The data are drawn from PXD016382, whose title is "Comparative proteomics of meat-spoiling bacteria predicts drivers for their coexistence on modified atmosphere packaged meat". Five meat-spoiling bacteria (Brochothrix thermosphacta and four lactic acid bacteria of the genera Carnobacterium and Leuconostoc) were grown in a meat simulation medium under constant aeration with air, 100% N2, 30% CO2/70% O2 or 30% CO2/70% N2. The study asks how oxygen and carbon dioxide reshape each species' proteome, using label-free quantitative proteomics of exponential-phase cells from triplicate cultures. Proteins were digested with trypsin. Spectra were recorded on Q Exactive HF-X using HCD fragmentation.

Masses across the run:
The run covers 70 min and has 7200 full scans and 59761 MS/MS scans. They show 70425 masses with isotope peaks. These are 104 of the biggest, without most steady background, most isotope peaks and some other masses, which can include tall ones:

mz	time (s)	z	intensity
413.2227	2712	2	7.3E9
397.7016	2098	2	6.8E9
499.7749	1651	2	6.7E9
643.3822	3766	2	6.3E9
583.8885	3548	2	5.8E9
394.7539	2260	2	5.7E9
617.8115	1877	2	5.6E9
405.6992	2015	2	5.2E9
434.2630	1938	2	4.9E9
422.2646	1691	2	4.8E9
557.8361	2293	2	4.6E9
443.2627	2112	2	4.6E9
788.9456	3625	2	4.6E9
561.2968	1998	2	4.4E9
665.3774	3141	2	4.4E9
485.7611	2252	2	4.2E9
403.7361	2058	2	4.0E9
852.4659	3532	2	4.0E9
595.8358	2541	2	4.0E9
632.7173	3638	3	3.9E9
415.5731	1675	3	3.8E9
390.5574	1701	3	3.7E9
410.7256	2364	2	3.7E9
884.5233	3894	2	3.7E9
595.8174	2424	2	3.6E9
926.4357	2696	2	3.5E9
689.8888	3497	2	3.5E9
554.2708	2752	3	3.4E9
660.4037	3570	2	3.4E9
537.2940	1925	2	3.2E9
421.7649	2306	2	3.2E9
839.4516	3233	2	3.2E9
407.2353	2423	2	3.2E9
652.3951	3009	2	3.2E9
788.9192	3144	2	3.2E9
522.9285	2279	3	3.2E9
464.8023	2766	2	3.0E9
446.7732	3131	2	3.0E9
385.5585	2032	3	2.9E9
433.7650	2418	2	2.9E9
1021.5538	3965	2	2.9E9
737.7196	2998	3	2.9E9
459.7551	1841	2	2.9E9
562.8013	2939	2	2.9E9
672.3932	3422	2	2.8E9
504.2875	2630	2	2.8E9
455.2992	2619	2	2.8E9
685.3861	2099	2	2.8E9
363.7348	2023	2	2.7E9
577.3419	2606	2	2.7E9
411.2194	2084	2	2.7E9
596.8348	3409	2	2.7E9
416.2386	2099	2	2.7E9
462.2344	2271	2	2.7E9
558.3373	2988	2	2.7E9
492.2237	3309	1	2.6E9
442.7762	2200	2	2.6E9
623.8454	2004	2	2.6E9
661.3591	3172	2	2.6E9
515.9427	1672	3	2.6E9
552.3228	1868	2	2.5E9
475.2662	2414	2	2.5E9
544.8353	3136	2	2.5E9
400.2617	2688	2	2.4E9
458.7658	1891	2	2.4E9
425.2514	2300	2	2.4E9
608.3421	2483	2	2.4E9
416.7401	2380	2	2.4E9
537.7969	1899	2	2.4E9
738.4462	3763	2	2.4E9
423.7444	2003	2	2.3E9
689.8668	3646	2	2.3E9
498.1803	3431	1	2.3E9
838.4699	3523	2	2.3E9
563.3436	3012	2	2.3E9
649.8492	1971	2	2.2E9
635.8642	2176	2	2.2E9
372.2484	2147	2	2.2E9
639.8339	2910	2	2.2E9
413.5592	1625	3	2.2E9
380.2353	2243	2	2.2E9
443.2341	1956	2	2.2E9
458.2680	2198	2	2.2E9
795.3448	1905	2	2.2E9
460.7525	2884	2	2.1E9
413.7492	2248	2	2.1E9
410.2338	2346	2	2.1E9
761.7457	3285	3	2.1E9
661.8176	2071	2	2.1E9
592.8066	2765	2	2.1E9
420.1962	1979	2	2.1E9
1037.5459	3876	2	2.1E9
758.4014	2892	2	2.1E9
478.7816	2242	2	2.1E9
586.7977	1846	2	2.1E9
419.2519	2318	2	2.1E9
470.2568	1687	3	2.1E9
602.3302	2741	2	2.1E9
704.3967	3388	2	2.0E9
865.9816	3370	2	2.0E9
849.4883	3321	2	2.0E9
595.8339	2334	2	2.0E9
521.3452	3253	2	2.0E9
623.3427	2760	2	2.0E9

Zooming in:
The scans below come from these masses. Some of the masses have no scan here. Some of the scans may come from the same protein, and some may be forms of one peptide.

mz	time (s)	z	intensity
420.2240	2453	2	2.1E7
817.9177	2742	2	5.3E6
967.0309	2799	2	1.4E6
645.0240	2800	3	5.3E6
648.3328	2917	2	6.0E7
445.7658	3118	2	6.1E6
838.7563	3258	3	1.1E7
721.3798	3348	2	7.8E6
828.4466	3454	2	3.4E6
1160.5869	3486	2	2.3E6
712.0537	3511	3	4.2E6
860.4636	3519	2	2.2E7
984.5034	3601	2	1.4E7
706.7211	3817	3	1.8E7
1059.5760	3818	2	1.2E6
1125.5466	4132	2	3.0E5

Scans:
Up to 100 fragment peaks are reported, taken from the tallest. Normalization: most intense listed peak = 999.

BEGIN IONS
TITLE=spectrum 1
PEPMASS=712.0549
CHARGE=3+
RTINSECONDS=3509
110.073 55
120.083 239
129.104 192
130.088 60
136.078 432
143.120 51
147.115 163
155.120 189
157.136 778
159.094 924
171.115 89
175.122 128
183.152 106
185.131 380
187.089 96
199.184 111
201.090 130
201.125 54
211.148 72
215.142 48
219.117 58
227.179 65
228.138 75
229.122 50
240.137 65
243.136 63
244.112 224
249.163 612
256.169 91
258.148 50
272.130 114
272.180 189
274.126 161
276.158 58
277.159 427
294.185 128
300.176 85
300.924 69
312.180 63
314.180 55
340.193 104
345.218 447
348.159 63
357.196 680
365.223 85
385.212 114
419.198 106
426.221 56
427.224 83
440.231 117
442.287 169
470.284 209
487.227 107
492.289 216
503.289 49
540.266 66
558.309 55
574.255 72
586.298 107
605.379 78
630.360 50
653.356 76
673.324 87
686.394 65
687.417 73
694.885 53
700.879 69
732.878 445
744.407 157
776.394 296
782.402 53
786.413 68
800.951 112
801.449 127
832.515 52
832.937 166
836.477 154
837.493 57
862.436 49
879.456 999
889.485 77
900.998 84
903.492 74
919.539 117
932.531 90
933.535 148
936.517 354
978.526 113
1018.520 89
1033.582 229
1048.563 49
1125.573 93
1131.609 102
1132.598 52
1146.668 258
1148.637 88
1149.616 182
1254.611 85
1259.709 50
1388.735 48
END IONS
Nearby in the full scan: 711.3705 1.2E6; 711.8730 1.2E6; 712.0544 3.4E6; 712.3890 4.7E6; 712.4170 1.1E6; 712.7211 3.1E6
Best candidate: IGWIISPIEM(+15.99)VPELNNHR
Estimated confidence: almost certain
Alternative assignments: none
From: Aminotransferase (BTBSAS_250014, A0A2X0S2I4)
Peak identities:
110.07	imm. H
143.12	a2
159.09	imm. W
171.12	b2
175.12	y1
312.18	y2
340.19	PIE internal
357.20	b3
427.22	SPIE internal
440.23	y7^2+
442.29	a4
470.28	b4
487.23	PIEM(+15.99) internal
540.27	y4
586.30	PIEM(+15.99)V internal
653.36	y5
700.88	y12-CH4SO^2+
732.88	y12^2+
776.39	y13^2+
782.40	y6
832.94	y14^2+
862.44	y7-NH3
879.46	y7
889.49	y15^2+
978.53	y8
1125.57	y9
1254.61	y10

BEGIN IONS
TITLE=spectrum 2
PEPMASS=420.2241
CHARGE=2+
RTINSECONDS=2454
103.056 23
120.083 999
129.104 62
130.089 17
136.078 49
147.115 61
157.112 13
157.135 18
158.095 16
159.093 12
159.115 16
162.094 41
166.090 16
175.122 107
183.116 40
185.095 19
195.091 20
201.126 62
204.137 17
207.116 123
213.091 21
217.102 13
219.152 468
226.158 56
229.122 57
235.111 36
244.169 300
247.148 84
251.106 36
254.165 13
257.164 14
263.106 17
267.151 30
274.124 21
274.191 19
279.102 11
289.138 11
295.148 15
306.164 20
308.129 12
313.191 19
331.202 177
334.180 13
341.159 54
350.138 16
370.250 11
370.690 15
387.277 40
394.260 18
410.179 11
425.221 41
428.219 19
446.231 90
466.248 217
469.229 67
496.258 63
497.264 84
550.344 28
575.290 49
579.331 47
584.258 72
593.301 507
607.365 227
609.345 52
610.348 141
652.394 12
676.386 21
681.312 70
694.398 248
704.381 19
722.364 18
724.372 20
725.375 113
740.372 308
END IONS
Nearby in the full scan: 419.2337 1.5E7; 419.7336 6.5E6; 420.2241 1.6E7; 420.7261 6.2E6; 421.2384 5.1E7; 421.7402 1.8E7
Best candidate: VFFDSPK
Estimated confidence: almost certain
Alternative assignments: none
From: Amino acid ABC transporter ATP-binding protein (artR, A0A1D2KPF1)
Peak identities:
120.08	imm. F
129.10	y1-H2O
130.09	y1-NH3
147.12	y1
185.10	SP internal
219.15	a2
226.16	y2-H2O
235.11	FD-CO internal
244.17	y2
247.15	b2
263.11	FD internal
267.15	FF-CO internal
295.15	FF internal
313.19	y3-H2O
331.20	y3
350.14	FDS internal
370.69	y6^2+
410.18	FFD internal
428.22	y4-H2O
446.23	y4
575.29	y5-H2O
593.30	y5
722.36	y6-H2O
740.37	y6
Likely also present: RPPDLPDYMR (3+, m/z 420.55): y1 175.12, b2 254.17, y2 306.16, b4 466.25, y3 469.23, b5 579.33, y4 584.26, b6 676.39, y5 681.31

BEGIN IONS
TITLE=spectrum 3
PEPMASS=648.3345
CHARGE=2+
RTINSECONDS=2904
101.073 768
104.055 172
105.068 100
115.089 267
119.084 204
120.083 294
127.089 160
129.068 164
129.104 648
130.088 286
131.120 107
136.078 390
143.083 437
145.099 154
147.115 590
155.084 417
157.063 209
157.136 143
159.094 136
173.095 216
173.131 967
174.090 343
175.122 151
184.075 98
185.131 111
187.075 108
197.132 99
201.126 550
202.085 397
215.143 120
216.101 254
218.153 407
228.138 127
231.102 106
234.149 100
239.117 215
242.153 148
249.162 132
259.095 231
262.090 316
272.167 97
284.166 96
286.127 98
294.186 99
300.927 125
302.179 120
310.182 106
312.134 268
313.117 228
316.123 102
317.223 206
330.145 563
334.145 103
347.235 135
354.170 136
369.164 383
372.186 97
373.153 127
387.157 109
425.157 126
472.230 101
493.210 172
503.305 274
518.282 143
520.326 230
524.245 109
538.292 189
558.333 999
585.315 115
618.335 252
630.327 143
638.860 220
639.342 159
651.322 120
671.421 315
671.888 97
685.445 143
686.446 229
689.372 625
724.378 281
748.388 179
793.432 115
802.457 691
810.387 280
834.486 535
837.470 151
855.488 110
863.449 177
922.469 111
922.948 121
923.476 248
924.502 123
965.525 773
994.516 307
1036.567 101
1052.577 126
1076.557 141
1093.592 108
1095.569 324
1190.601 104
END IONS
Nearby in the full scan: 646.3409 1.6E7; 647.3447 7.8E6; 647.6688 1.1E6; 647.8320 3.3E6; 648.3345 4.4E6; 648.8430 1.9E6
Best candidate: NSQYLADWVAK at M+1
Estimated confidence: almost certain
Alternative assignments: none
From: Aminotransferase (BTBSAS_250014, A0A2X0S2I4)
Peak identities:
101.07	imm. Q
129.10	y1-H2O
130.09	y1-NH3
136.08	imm. Y
147.12	y1
159.09	imm. W
174.09	a2
184.08	b2-H2O
201.13	y2-NH3
202.09	b2
218.15	y2
312.13	b3-H2O
313.12	b3-NH3
317.22	y3
330.15	b3
373.15	ADW internal
472.23	ADWV internal
493.21	b4
503.31	y4
538.29	y9-H2O^2+
618.34	y5
689.37	y6
802.46	y7
965.53	y8
1076.56	y9-NH3
1093.59	y9

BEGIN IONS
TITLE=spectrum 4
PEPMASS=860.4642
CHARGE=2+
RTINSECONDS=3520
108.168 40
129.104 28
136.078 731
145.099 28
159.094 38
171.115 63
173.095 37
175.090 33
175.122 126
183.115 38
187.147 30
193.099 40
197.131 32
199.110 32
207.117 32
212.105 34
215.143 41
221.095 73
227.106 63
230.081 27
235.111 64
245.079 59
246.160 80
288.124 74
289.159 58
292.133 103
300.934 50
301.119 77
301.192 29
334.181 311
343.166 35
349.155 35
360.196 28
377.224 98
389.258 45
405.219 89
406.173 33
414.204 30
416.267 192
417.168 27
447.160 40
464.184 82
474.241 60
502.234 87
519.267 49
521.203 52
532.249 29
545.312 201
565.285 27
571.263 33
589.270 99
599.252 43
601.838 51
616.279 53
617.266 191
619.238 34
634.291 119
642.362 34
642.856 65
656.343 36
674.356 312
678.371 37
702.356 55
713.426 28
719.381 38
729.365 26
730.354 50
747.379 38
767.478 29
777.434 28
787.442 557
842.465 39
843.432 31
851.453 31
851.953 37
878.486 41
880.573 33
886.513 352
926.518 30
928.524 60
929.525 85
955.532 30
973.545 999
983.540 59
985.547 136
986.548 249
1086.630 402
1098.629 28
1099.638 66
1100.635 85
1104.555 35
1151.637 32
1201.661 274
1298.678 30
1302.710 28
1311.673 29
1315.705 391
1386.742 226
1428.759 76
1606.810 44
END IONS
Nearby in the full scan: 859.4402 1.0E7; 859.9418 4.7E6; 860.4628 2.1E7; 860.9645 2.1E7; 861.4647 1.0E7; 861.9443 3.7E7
Best candidate: IGYANDLSVLEEGLAR
Estimated confidence: almost certain
Alternative assignments: none
From: Aminotransferase (BTBSAS_250014, A0A2X0S2I4)
Peak identities:
136.08	imm. Y
171.12	b2
175.12	y1
193.10	GY-CO internal
207.12	YA-CO internal
221.10	GY internal
230.08	ND internal
235.11	YA internal
246.16	y2
292.13	GYA internal
301.12	AND internal
334.18	b3
343.17	NDL internal
349.16	YAN internal
377.22	a4
405.22	b4
414.20	ANDL internal
416.27	y4
464.18	YAND internal
502.23	b5-NH3
519.27	b5
545.31	y5
616.28	b6-H2O
617.27	b6-NH3
634.29	b6
656.34	y6-H2O
674.36	y6
719.38	a7
729.37	b7-H2O
730.35	b7-NH3
747.38	b7
787.44	y7
851.45	p-H2O^2+
851.95	p-NH3^2+
886.51	y8
955.53	y9-H2O
973.55	y9
1086.63	y10
1201.66	y11
1298.68	y12-NH3
1315.71	y12
1386.74	y13

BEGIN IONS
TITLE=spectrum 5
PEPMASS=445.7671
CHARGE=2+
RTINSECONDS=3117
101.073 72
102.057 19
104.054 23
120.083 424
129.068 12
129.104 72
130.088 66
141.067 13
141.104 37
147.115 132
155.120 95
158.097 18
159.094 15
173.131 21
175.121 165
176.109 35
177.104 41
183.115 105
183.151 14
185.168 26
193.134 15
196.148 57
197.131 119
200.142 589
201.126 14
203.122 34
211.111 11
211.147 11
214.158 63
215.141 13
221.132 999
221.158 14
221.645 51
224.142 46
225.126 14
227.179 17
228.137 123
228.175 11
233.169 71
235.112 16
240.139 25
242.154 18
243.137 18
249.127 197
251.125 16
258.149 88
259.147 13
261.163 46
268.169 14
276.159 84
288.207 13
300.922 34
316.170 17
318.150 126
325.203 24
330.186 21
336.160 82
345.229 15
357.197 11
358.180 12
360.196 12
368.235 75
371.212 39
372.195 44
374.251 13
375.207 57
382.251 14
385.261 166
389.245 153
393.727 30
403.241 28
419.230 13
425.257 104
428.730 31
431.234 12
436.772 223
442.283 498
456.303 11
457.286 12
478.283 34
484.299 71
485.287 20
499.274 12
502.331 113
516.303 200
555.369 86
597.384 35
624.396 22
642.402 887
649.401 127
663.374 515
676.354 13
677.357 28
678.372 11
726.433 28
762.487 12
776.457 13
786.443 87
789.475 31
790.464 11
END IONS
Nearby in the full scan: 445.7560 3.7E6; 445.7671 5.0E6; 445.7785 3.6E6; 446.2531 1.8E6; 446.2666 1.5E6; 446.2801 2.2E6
Best candidate: TFSLPGLR
Estimated confidence: almost certain
Alternative assignments: none
From: Aminotransferase (BTBSAS_250014, A0A2X0S2I4)
Peak identities:
120.08	imm. F
158.10	y1-NH3
173.13	SL-CO internal
175.12	y1
183.12	SL-H2O internal
183.15	LP-CO internal
201.13	SL internal
211.15	LP internal
221.13	a2
221.65	y4^2+
235.11	FS internal
249.13	b2
268.17	LPG internal
288.21	y2
318.15	b3-H2O
336.16	b3
345.23	y3
425.26	y4-NH3
431.23	b4-H2O
442.28	y4
555.37	y5
624.40	y6-H2O
642.40	y6
789.48	y7
Likely also present: NLFMPIR (2+, m/z 445.76): b2 228.14, b3 375.21, y3 385.26, y4 516.30, y5 663.37, y6 776.46

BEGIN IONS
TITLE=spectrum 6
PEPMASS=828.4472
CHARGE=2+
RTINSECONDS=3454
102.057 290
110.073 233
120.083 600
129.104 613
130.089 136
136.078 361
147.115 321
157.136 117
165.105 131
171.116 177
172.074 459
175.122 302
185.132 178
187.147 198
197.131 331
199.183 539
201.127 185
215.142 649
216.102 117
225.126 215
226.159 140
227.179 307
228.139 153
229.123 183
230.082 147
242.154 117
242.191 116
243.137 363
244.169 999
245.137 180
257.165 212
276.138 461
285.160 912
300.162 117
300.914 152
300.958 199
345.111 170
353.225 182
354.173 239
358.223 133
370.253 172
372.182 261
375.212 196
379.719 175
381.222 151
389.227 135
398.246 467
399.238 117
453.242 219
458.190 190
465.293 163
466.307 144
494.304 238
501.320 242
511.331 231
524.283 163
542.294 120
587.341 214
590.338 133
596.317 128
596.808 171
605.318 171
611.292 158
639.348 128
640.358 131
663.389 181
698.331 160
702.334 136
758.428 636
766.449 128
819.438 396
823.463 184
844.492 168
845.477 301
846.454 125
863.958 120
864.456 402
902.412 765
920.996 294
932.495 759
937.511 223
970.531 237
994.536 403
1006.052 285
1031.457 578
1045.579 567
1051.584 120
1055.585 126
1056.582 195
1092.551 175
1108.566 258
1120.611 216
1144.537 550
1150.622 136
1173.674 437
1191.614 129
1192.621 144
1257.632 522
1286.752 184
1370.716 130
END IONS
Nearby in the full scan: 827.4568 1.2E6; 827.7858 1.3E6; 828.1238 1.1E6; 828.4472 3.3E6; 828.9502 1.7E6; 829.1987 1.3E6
Best candidate: GNIILLEGFSGSYER at M+1
Estimated confidence: highly likely
Alternative assignments: none
From: LD-carboxypeptidase (CNY62_07955, A0A1D2LEM5)
Peak identities:
102.06	imm. E
120.08	imm. F
136.08	imm. Y
172.07	b2
175.12	y1
257.17	a3
285.16	b3
300.16	LEG internal
370.25	a4
381.22	b4-NH3
398.25	b4
494.30	b5-NH3
511.33	b5
611.29	y5
902.41	y8
1031.46	y9
1144.54	y10
1257.63	y11
1370.72	y12

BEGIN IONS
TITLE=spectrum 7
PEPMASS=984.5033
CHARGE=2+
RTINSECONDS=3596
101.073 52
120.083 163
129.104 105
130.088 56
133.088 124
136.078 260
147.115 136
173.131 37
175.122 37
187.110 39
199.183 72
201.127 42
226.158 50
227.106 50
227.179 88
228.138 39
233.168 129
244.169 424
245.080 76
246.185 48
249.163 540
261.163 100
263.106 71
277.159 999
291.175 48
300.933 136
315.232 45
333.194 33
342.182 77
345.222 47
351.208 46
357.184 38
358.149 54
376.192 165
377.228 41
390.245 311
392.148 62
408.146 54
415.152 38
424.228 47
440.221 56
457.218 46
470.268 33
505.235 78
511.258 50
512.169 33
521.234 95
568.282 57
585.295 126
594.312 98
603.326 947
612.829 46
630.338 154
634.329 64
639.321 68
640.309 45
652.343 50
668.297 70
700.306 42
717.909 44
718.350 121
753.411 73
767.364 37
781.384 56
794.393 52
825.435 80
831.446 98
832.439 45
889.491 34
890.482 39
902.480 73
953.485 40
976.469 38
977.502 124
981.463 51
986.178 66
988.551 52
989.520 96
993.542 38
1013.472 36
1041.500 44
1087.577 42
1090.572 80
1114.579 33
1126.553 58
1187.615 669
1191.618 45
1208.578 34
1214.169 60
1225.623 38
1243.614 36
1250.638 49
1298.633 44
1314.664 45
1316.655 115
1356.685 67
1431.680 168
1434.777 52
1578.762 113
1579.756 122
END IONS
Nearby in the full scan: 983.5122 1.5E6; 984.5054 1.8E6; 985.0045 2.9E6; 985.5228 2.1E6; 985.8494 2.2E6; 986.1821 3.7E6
Best candidate: YLLFDEPTSALDPEMVK
Estimated confidence: almost certain
Alternative assignments: none
From: Amino acid ABC transporter ATP-binding protein (artR, A0A1D2KPF1)
Peak identities:
120.08	imm. F
129.10	y1-H2O
130.09	y1-NH3
136.08	imm. Y
147.12	y1
199.18	LL-CO internal
227.11	EP internal
227.18	LL internal
233.17	LF-CO internal
245.08	DE internal
246.19	y2
249.16	a2
261.16	LF internal
263.11	FD internal
277.16	b2
357.18	PTSA internal
358.15	PEM internal
376.19	LFD internal
377.23	y3
390.25	b3
392.15	FDE internal
457.22	PEMV internal
470.27	PTSAL internal
505.24	LFDE internal
585.30	PTSALD internal
594.31	y11^2+
603.33	y5
634.33	b5-H2O
652.34	b5
718.35	y6
781.38	b6
831.45	y7
902.48	y8
989.52	y9
1090.57	y10
1187.62	y11
1250.64	b11
1298.63	y12-H2O
1316.66	y12
1431.68	y13
1578.76	y14
1579.76	y14 M+1

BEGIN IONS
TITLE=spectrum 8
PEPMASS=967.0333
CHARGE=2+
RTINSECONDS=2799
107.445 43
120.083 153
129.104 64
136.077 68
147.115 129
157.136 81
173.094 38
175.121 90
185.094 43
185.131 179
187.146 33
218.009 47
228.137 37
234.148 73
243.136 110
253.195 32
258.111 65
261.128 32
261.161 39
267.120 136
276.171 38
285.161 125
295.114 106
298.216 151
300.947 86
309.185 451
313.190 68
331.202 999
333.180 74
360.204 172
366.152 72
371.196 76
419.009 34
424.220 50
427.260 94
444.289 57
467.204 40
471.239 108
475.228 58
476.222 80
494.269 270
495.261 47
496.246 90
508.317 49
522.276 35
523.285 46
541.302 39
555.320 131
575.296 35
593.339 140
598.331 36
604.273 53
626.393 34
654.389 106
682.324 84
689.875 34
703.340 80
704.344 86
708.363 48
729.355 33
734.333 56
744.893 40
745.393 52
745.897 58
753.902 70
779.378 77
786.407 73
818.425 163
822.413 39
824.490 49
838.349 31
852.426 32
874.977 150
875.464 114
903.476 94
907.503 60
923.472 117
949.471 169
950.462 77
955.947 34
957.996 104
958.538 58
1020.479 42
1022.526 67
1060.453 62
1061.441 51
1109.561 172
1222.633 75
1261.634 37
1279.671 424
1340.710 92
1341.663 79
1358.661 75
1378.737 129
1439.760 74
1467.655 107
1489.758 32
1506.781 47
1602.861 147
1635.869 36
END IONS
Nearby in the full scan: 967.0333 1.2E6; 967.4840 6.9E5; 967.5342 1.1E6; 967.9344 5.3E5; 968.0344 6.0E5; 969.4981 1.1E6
Best candidate: ALLEQVGLSDKADVYPSK
Estimated confidence: almost certain
Alternative assignments: none
From: Amino acid ABC transporter ATP-binding protein (artR, A0A1D2KPF1)
Peak identities:
129.10	y1-H2O
136.08	imm. Y
147.12	y1
157.14	a2
185.09	PS internal
185.13	b2
228.14	QV internal
234.15	y2
243.14	LE internal
258.11	EQ internal
261.13	YP internal
285.16	QVG internal
298.22	b3
313.19	y3-H2O
331.20	y3
371.20	LEQ internal
427.26	b4
475.23	DVYP internal
494.27	y4
555.32	b5
593.34	y5
626.39	a6
654.39	b6
689.88	y13^2+
708.36	y6
744.89	y14-H2O^2+
745.39	y14-NH3^2+
745.90	y14-NH3^2+ M+1
753.90	y14^2+
818.43	y15^2+
824.49	b8
874.98	y16^2+
907.50	y8
1022.53	y9
1109.56	y10
1222.63	y11
1279.67	y12
1340.71	b13
1378.74	y13
1489.76	y14-NH3
1506.78	y14
1602.86	b15
1635.87	y15

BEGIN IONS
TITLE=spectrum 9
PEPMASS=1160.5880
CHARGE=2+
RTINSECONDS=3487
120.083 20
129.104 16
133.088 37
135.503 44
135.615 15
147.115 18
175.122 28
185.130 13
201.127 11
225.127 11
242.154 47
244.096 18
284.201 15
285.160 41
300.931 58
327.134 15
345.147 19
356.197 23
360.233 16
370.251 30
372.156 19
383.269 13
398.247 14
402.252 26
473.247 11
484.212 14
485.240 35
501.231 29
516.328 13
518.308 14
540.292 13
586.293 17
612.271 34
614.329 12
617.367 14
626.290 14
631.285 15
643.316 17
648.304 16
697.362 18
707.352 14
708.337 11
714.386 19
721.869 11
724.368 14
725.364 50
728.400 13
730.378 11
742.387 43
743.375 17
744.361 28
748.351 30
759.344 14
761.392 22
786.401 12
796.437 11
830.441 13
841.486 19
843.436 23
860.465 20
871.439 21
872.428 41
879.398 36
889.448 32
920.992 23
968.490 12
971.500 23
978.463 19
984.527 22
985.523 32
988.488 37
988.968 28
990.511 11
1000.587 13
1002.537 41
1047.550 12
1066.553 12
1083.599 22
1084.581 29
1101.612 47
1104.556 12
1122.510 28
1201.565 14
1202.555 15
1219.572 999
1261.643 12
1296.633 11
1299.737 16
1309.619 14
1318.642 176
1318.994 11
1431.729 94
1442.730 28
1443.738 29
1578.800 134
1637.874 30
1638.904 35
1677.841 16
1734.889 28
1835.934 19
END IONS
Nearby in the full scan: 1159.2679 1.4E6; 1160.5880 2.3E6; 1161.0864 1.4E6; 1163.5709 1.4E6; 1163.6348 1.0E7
Best candidate: LQNETGVFLVPGSVMGC(+57.02)EGGLR
Estimated confidence: almost certain
Alternative assignments: none
From: Aminotransferase (BTBSAS_250014, A0A2X0S2I4)
Peak identities:
120.08	imm. F
175.12	y1
225.13	b2-NH3
242.15	b2
244.10	NE internal
327.13	NET-H2O internal
345.15	NET internal
356.20	b3
360.23	VFL internal
372.16	QNE internal
402.25	y4
485.24	b4
586.29	b5
626.29	b6-NH3
643.32	b6
707.35	y14-H2O^2+
714.39	a7
724.37	b7-H2O
725.36	b7-NH3
742.39	b7
748.35	y7
830.44	y16-H2O^2+
871.44	b8-H2O
872.43	b8-NH3
879.40	y8
889.45	b8
978.46	y9
984.53	b9-H2O
985.52	b9-NH3
1002.54	b9
1083.60	b10-H2O
1084.58	b10-NH3
1101.61	b10
1122.51	y11
1201.57	y12-H2O
1202.56	y12-NH3
1219.57	y12
1318.64	y13
1431.73	y14
1578.80	y15
1677.84	y16
1734.89	y17
1835.93	y18

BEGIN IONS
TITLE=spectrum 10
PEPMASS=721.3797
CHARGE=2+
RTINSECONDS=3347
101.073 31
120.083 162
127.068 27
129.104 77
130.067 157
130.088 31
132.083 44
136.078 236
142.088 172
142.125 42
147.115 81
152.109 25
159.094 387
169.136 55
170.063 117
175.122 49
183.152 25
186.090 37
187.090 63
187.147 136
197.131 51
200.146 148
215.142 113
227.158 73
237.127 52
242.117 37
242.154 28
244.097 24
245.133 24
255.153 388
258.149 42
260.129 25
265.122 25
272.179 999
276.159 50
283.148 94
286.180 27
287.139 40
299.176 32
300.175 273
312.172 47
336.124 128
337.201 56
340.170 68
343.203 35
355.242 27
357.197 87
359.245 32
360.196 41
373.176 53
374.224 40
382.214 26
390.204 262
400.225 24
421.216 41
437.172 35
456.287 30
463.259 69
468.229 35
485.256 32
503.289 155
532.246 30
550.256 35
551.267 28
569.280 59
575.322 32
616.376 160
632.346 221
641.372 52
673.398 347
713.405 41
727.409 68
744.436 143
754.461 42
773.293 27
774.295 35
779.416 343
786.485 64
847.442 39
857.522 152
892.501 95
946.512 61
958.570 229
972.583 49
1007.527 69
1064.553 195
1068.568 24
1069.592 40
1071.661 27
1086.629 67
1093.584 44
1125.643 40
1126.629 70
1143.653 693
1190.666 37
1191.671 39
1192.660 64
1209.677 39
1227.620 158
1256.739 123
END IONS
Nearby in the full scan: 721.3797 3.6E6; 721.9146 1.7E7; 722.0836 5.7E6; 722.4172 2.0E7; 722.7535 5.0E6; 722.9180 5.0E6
Best candidate: LTYGDIFGSEALR
Estimated confidence: almost certain
Alternative assignments: none
From: Aminotransferase (BTBSAS_250014, A0A2X0S2I4)
Peak identities:
120.08	imm. F
136.08	imm. Y
175.12	y1
187.15	a2
197.13	b2-H2O
215.14	b2
336.12	YGD internal
359.25	y3
360.20	b3-H2O
437.17	TYGD internal
532.25	b5-H2O
550.26	b5
575.32	y5
632.35	y6
779.42	y7
892.50	y8
1007.53	y9
1064.55	y10
1227.62	y11

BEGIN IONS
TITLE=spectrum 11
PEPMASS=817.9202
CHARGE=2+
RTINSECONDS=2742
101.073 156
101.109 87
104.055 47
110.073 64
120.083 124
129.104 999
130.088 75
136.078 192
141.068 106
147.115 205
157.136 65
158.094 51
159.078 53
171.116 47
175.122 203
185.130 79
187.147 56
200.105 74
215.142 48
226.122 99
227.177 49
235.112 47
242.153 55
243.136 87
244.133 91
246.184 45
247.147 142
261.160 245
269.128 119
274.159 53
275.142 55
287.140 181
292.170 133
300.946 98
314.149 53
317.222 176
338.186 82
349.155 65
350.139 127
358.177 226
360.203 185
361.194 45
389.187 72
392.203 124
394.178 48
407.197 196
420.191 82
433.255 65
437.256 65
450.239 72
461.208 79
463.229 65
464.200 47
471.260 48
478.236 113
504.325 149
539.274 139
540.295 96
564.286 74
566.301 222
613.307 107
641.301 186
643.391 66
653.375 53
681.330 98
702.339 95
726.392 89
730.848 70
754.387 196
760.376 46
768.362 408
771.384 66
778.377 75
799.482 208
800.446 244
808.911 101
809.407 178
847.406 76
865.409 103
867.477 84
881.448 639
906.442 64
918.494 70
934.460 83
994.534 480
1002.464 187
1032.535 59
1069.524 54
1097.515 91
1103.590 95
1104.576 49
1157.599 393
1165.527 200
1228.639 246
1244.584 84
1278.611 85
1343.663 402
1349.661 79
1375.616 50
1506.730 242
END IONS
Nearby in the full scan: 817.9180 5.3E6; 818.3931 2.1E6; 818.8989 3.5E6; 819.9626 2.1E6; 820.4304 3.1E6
Best candidate: KYDAYILSDEVYR
Estimated confidence: almost certain
Alternative assignments: none
From: Aminotransferase (BTBSAS_250014, A0A2X0S2I4)
Peak identities:
101.11	a1
136.08	imm. Y
158.09	y1-NH3
175.12	y1
227.18	IL internal
235.11	AY internal
274.16	b2-H2O
275.14	b2-NH3
292.17	b2
338.19	y2
350.14	YDA internal
389.19	b3-H2O
407.20	b3
437.26	y3
450.24	a4
461.21	b4-NH3
478.24	b4
566.30	y4
613.31	a5
641.30	b5
681.33	y5
726.39	a6
754.39	b6
768.36	y6
808.91	p-H2O^2+
809.41	p-NH3^2+
867.48	b7
881.45	y7
994.53	y8
1157.60	y9
1228.64	y10
1343.66	y11
1506.73	y12
Likely also present: GTQALYHYYFMNK (2+, m/z 818.40): y1 147.12, b2 159.08, y2 261.16, b3 287.14, b4 358.18, y3 392.20, b5 471.26, y4 539.27, y5 702.34, b7 771.38, y6 865.41, b8 934.46, y7 1002.46, b9 1097.52, y8 1165.53, b10 1244.58, y9 1278.61, y10 1349.66

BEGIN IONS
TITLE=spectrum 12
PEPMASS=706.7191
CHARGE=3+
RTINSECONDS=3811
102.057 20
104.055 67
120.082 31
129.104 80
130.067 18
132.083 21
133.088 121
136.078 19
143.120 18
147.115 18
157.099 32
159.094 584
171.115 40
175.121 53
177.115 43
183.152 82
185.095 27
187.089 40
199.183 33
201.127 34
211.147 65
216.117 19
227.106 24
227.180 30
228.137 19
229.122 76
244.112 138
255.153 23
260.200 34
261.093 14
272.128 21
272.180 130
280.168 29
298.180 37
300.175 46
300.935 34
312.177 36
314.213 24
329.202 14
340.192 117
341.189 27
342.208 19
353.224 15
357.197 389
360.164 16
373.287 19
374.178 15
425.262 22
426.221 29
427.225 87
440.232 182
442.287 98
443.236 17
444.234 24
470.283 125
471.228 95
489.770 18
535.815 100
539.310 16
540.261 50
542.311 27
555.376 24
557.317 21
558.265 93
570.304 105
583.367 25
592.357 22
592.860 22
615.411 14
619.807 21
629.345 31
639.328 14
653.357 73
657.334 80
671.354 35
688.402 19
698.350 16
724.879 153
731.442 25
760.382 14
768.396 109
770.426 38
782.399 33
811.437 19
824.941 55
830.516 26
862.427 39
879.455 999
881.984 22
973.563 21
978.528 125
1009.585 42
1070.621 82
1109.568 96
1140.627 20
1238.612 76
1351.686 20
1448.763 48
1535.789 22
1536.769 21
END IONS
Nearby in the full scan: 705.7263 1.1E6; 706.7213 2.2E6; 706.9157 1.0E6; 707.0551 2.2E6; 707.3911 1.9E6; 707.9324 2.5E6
Relative to scan 1, the neutral mass is about 16.01 Da lighter. Shared peaks include that scan's b3, b4, y1, y5, y6, y7, y7^2+ and y8. Shifted by that mass, divided by the ion's charge: scan 1's y9 to 1109.57, y10 to 1238.61, y12^2+ to 724.88, y13^2+ to 768.40, y14^2+ to 824.94.
Best candidate: IGWIISPIEMVPELNNHR
Estimated confidence: almost certain
Alternative assignments: none
From: Aminotransferase (BTBSAS_250014, A0A2X0S2I4)
Peak identities:
102.06	imm. E
104.06	imm. M
143.12	a2
157.10	SP-CO internal
159.09	imm. W
171.12	b2
175.12	y1
183.15	PI-CO internal
185.10	SP internal
199.18	II-CO internal
201.13	IS internal
211.15	PI internal
216.12	GW-CO internal
227.11	PE internal
227.18	II internal
228.14	LN internal
244.11	GW internal
261.09	EM internal
272.18	WI-CO internal
280.17	ISP-H2O internal
298.18	ISP internal
300.18	WI internal
314.21	IIS internal
329.20	a3
340.19	PIE internal
357.20	b3
360.16	EMV internal
374.18	IEM internal
427.23	SPIE internal
440.23	y7^2+
442.29	a4
470.28	b4
471.23	ELNN internal
489.77	y8^2+
555.38	a5
570.30	PIEMV internal
583.37	b5
619.81	y10^2+
653.36	y5
724.88	y12^2+
768.40	y13^2+
782.40	y6
824.94	y14^2+
862.43	y7-NH3
879.46	y7
978.53	y8
1009.59	b9
1109.57	y9
1140.63	b10
1238.61	y10
1351.69	y11
1448.76	y12
1535.79	y13

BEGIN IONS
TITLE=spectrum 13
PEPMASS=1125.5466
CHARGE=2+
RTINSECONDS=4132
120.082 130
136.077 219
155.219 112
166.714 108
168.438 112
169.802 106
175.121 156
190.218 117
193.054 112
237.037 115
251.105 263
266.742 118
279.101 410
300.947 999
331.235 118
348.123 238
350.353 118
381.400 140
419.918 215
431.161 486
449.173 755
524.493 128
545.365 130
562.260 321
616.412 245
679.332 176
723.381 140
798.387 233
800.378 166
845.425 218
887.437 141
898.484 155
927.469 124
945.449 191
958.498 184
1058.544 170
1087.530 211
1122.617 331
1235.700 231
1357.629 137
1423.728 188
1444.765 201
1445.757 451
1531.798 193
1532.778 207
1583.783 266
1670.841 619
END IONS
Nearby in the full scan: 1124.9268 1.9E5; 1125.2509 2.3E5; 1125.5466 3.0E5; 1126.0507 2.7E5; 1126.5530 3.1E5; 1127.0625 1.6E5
Best candidate: DYSTISC(+57.02)GMIDDYLATLALK
Estimated confidence: highly likely
Alternative assignments: none
From: Aminotransferase (BTBSAS_250014, A0A2X0S2I4)
Peak identities:
136.08	imm. Y
251.11	a2
279.10	b2
331.24	y3
348.12	b3-H2O
449.17	b4-H2O
545.37	y5
562.26	b5-H2O
616.41	y6
1122.62	y10
1235.70	y11
1423.73	y13
1583.78	y14
1670.84	y15

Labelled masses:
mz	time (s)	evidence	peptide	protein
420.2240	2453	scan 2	VFFDSPK	artR
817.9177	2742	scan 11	KYDAYILSDEVYR	Aminotransferase (A0A2X0S2I4)
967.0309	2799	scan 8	ALLEQVGLSDKADVYPSK	artR
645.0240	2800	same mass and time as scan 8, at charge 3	ALLEQVGLSDKADVYPSK	artR
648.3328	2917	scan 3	NSQYLADWVAK at M+1	Aminotransferase (A0A2X0S2I4)
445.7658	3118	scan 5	TFSLPGLR	Aminotransferase (A0A2X0S2I4)
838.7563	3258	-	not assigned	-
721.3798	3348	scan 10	LTYGDIFGSEALR	Aminotransferase (A0A2X0S2I4)
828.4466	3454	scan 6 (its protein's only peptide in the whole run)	GNIILLEGFSGSYER at M+1	LD-carboxypeptidase (A0A1D2LEM5) (rests on one peptide)
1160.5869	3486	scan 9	LQNETGVFLVPGSVMGC(+57.02)EGGLR	Aminotransferase (A0A2X0S2I4)
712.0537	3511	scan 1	IGWIISPIEM(+15.99)VPELNNHR	Aminotransferase (A0A2X0S2I4)
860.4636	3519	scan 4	IGYANDLSVLEEGLAR	Aminotransferase (A0A2X0S2I4)
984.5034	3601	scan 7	YLLFDEPTSALDPEMVK	artR
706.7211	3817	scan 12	IGWIISPIEMVPELNNHR	Aminotransferase (A0A2X0S2I4)
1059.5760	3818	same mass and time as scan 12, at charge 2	IGWIISPIEMVPELNNHR	Aminotransferase (A0A2X0S2I4)
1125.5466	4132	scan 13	DYSTISC(+57.02)GMIDDYLATLALK	Aminotransferase (A0A2X0S2I4)

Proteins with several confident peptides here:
- Scans 1, 3, 4, 5, 9, 10, 11, 12 and 13: 8 peptides of Aminotransferase (BTBSAS_250014, A0A2X0S2I4). These scans cover residues 55-67, 183-195, 224-269, 285-295 and 327-364 of its 373 residues.
- Scans 2, 7 and 8: 3 peptides of Amino acid ABC transporter ATP-binding protein (artR, A0A1D2KPF1). These scans cover residues 120-137, 158-174 and 223-229 of its 241 residues.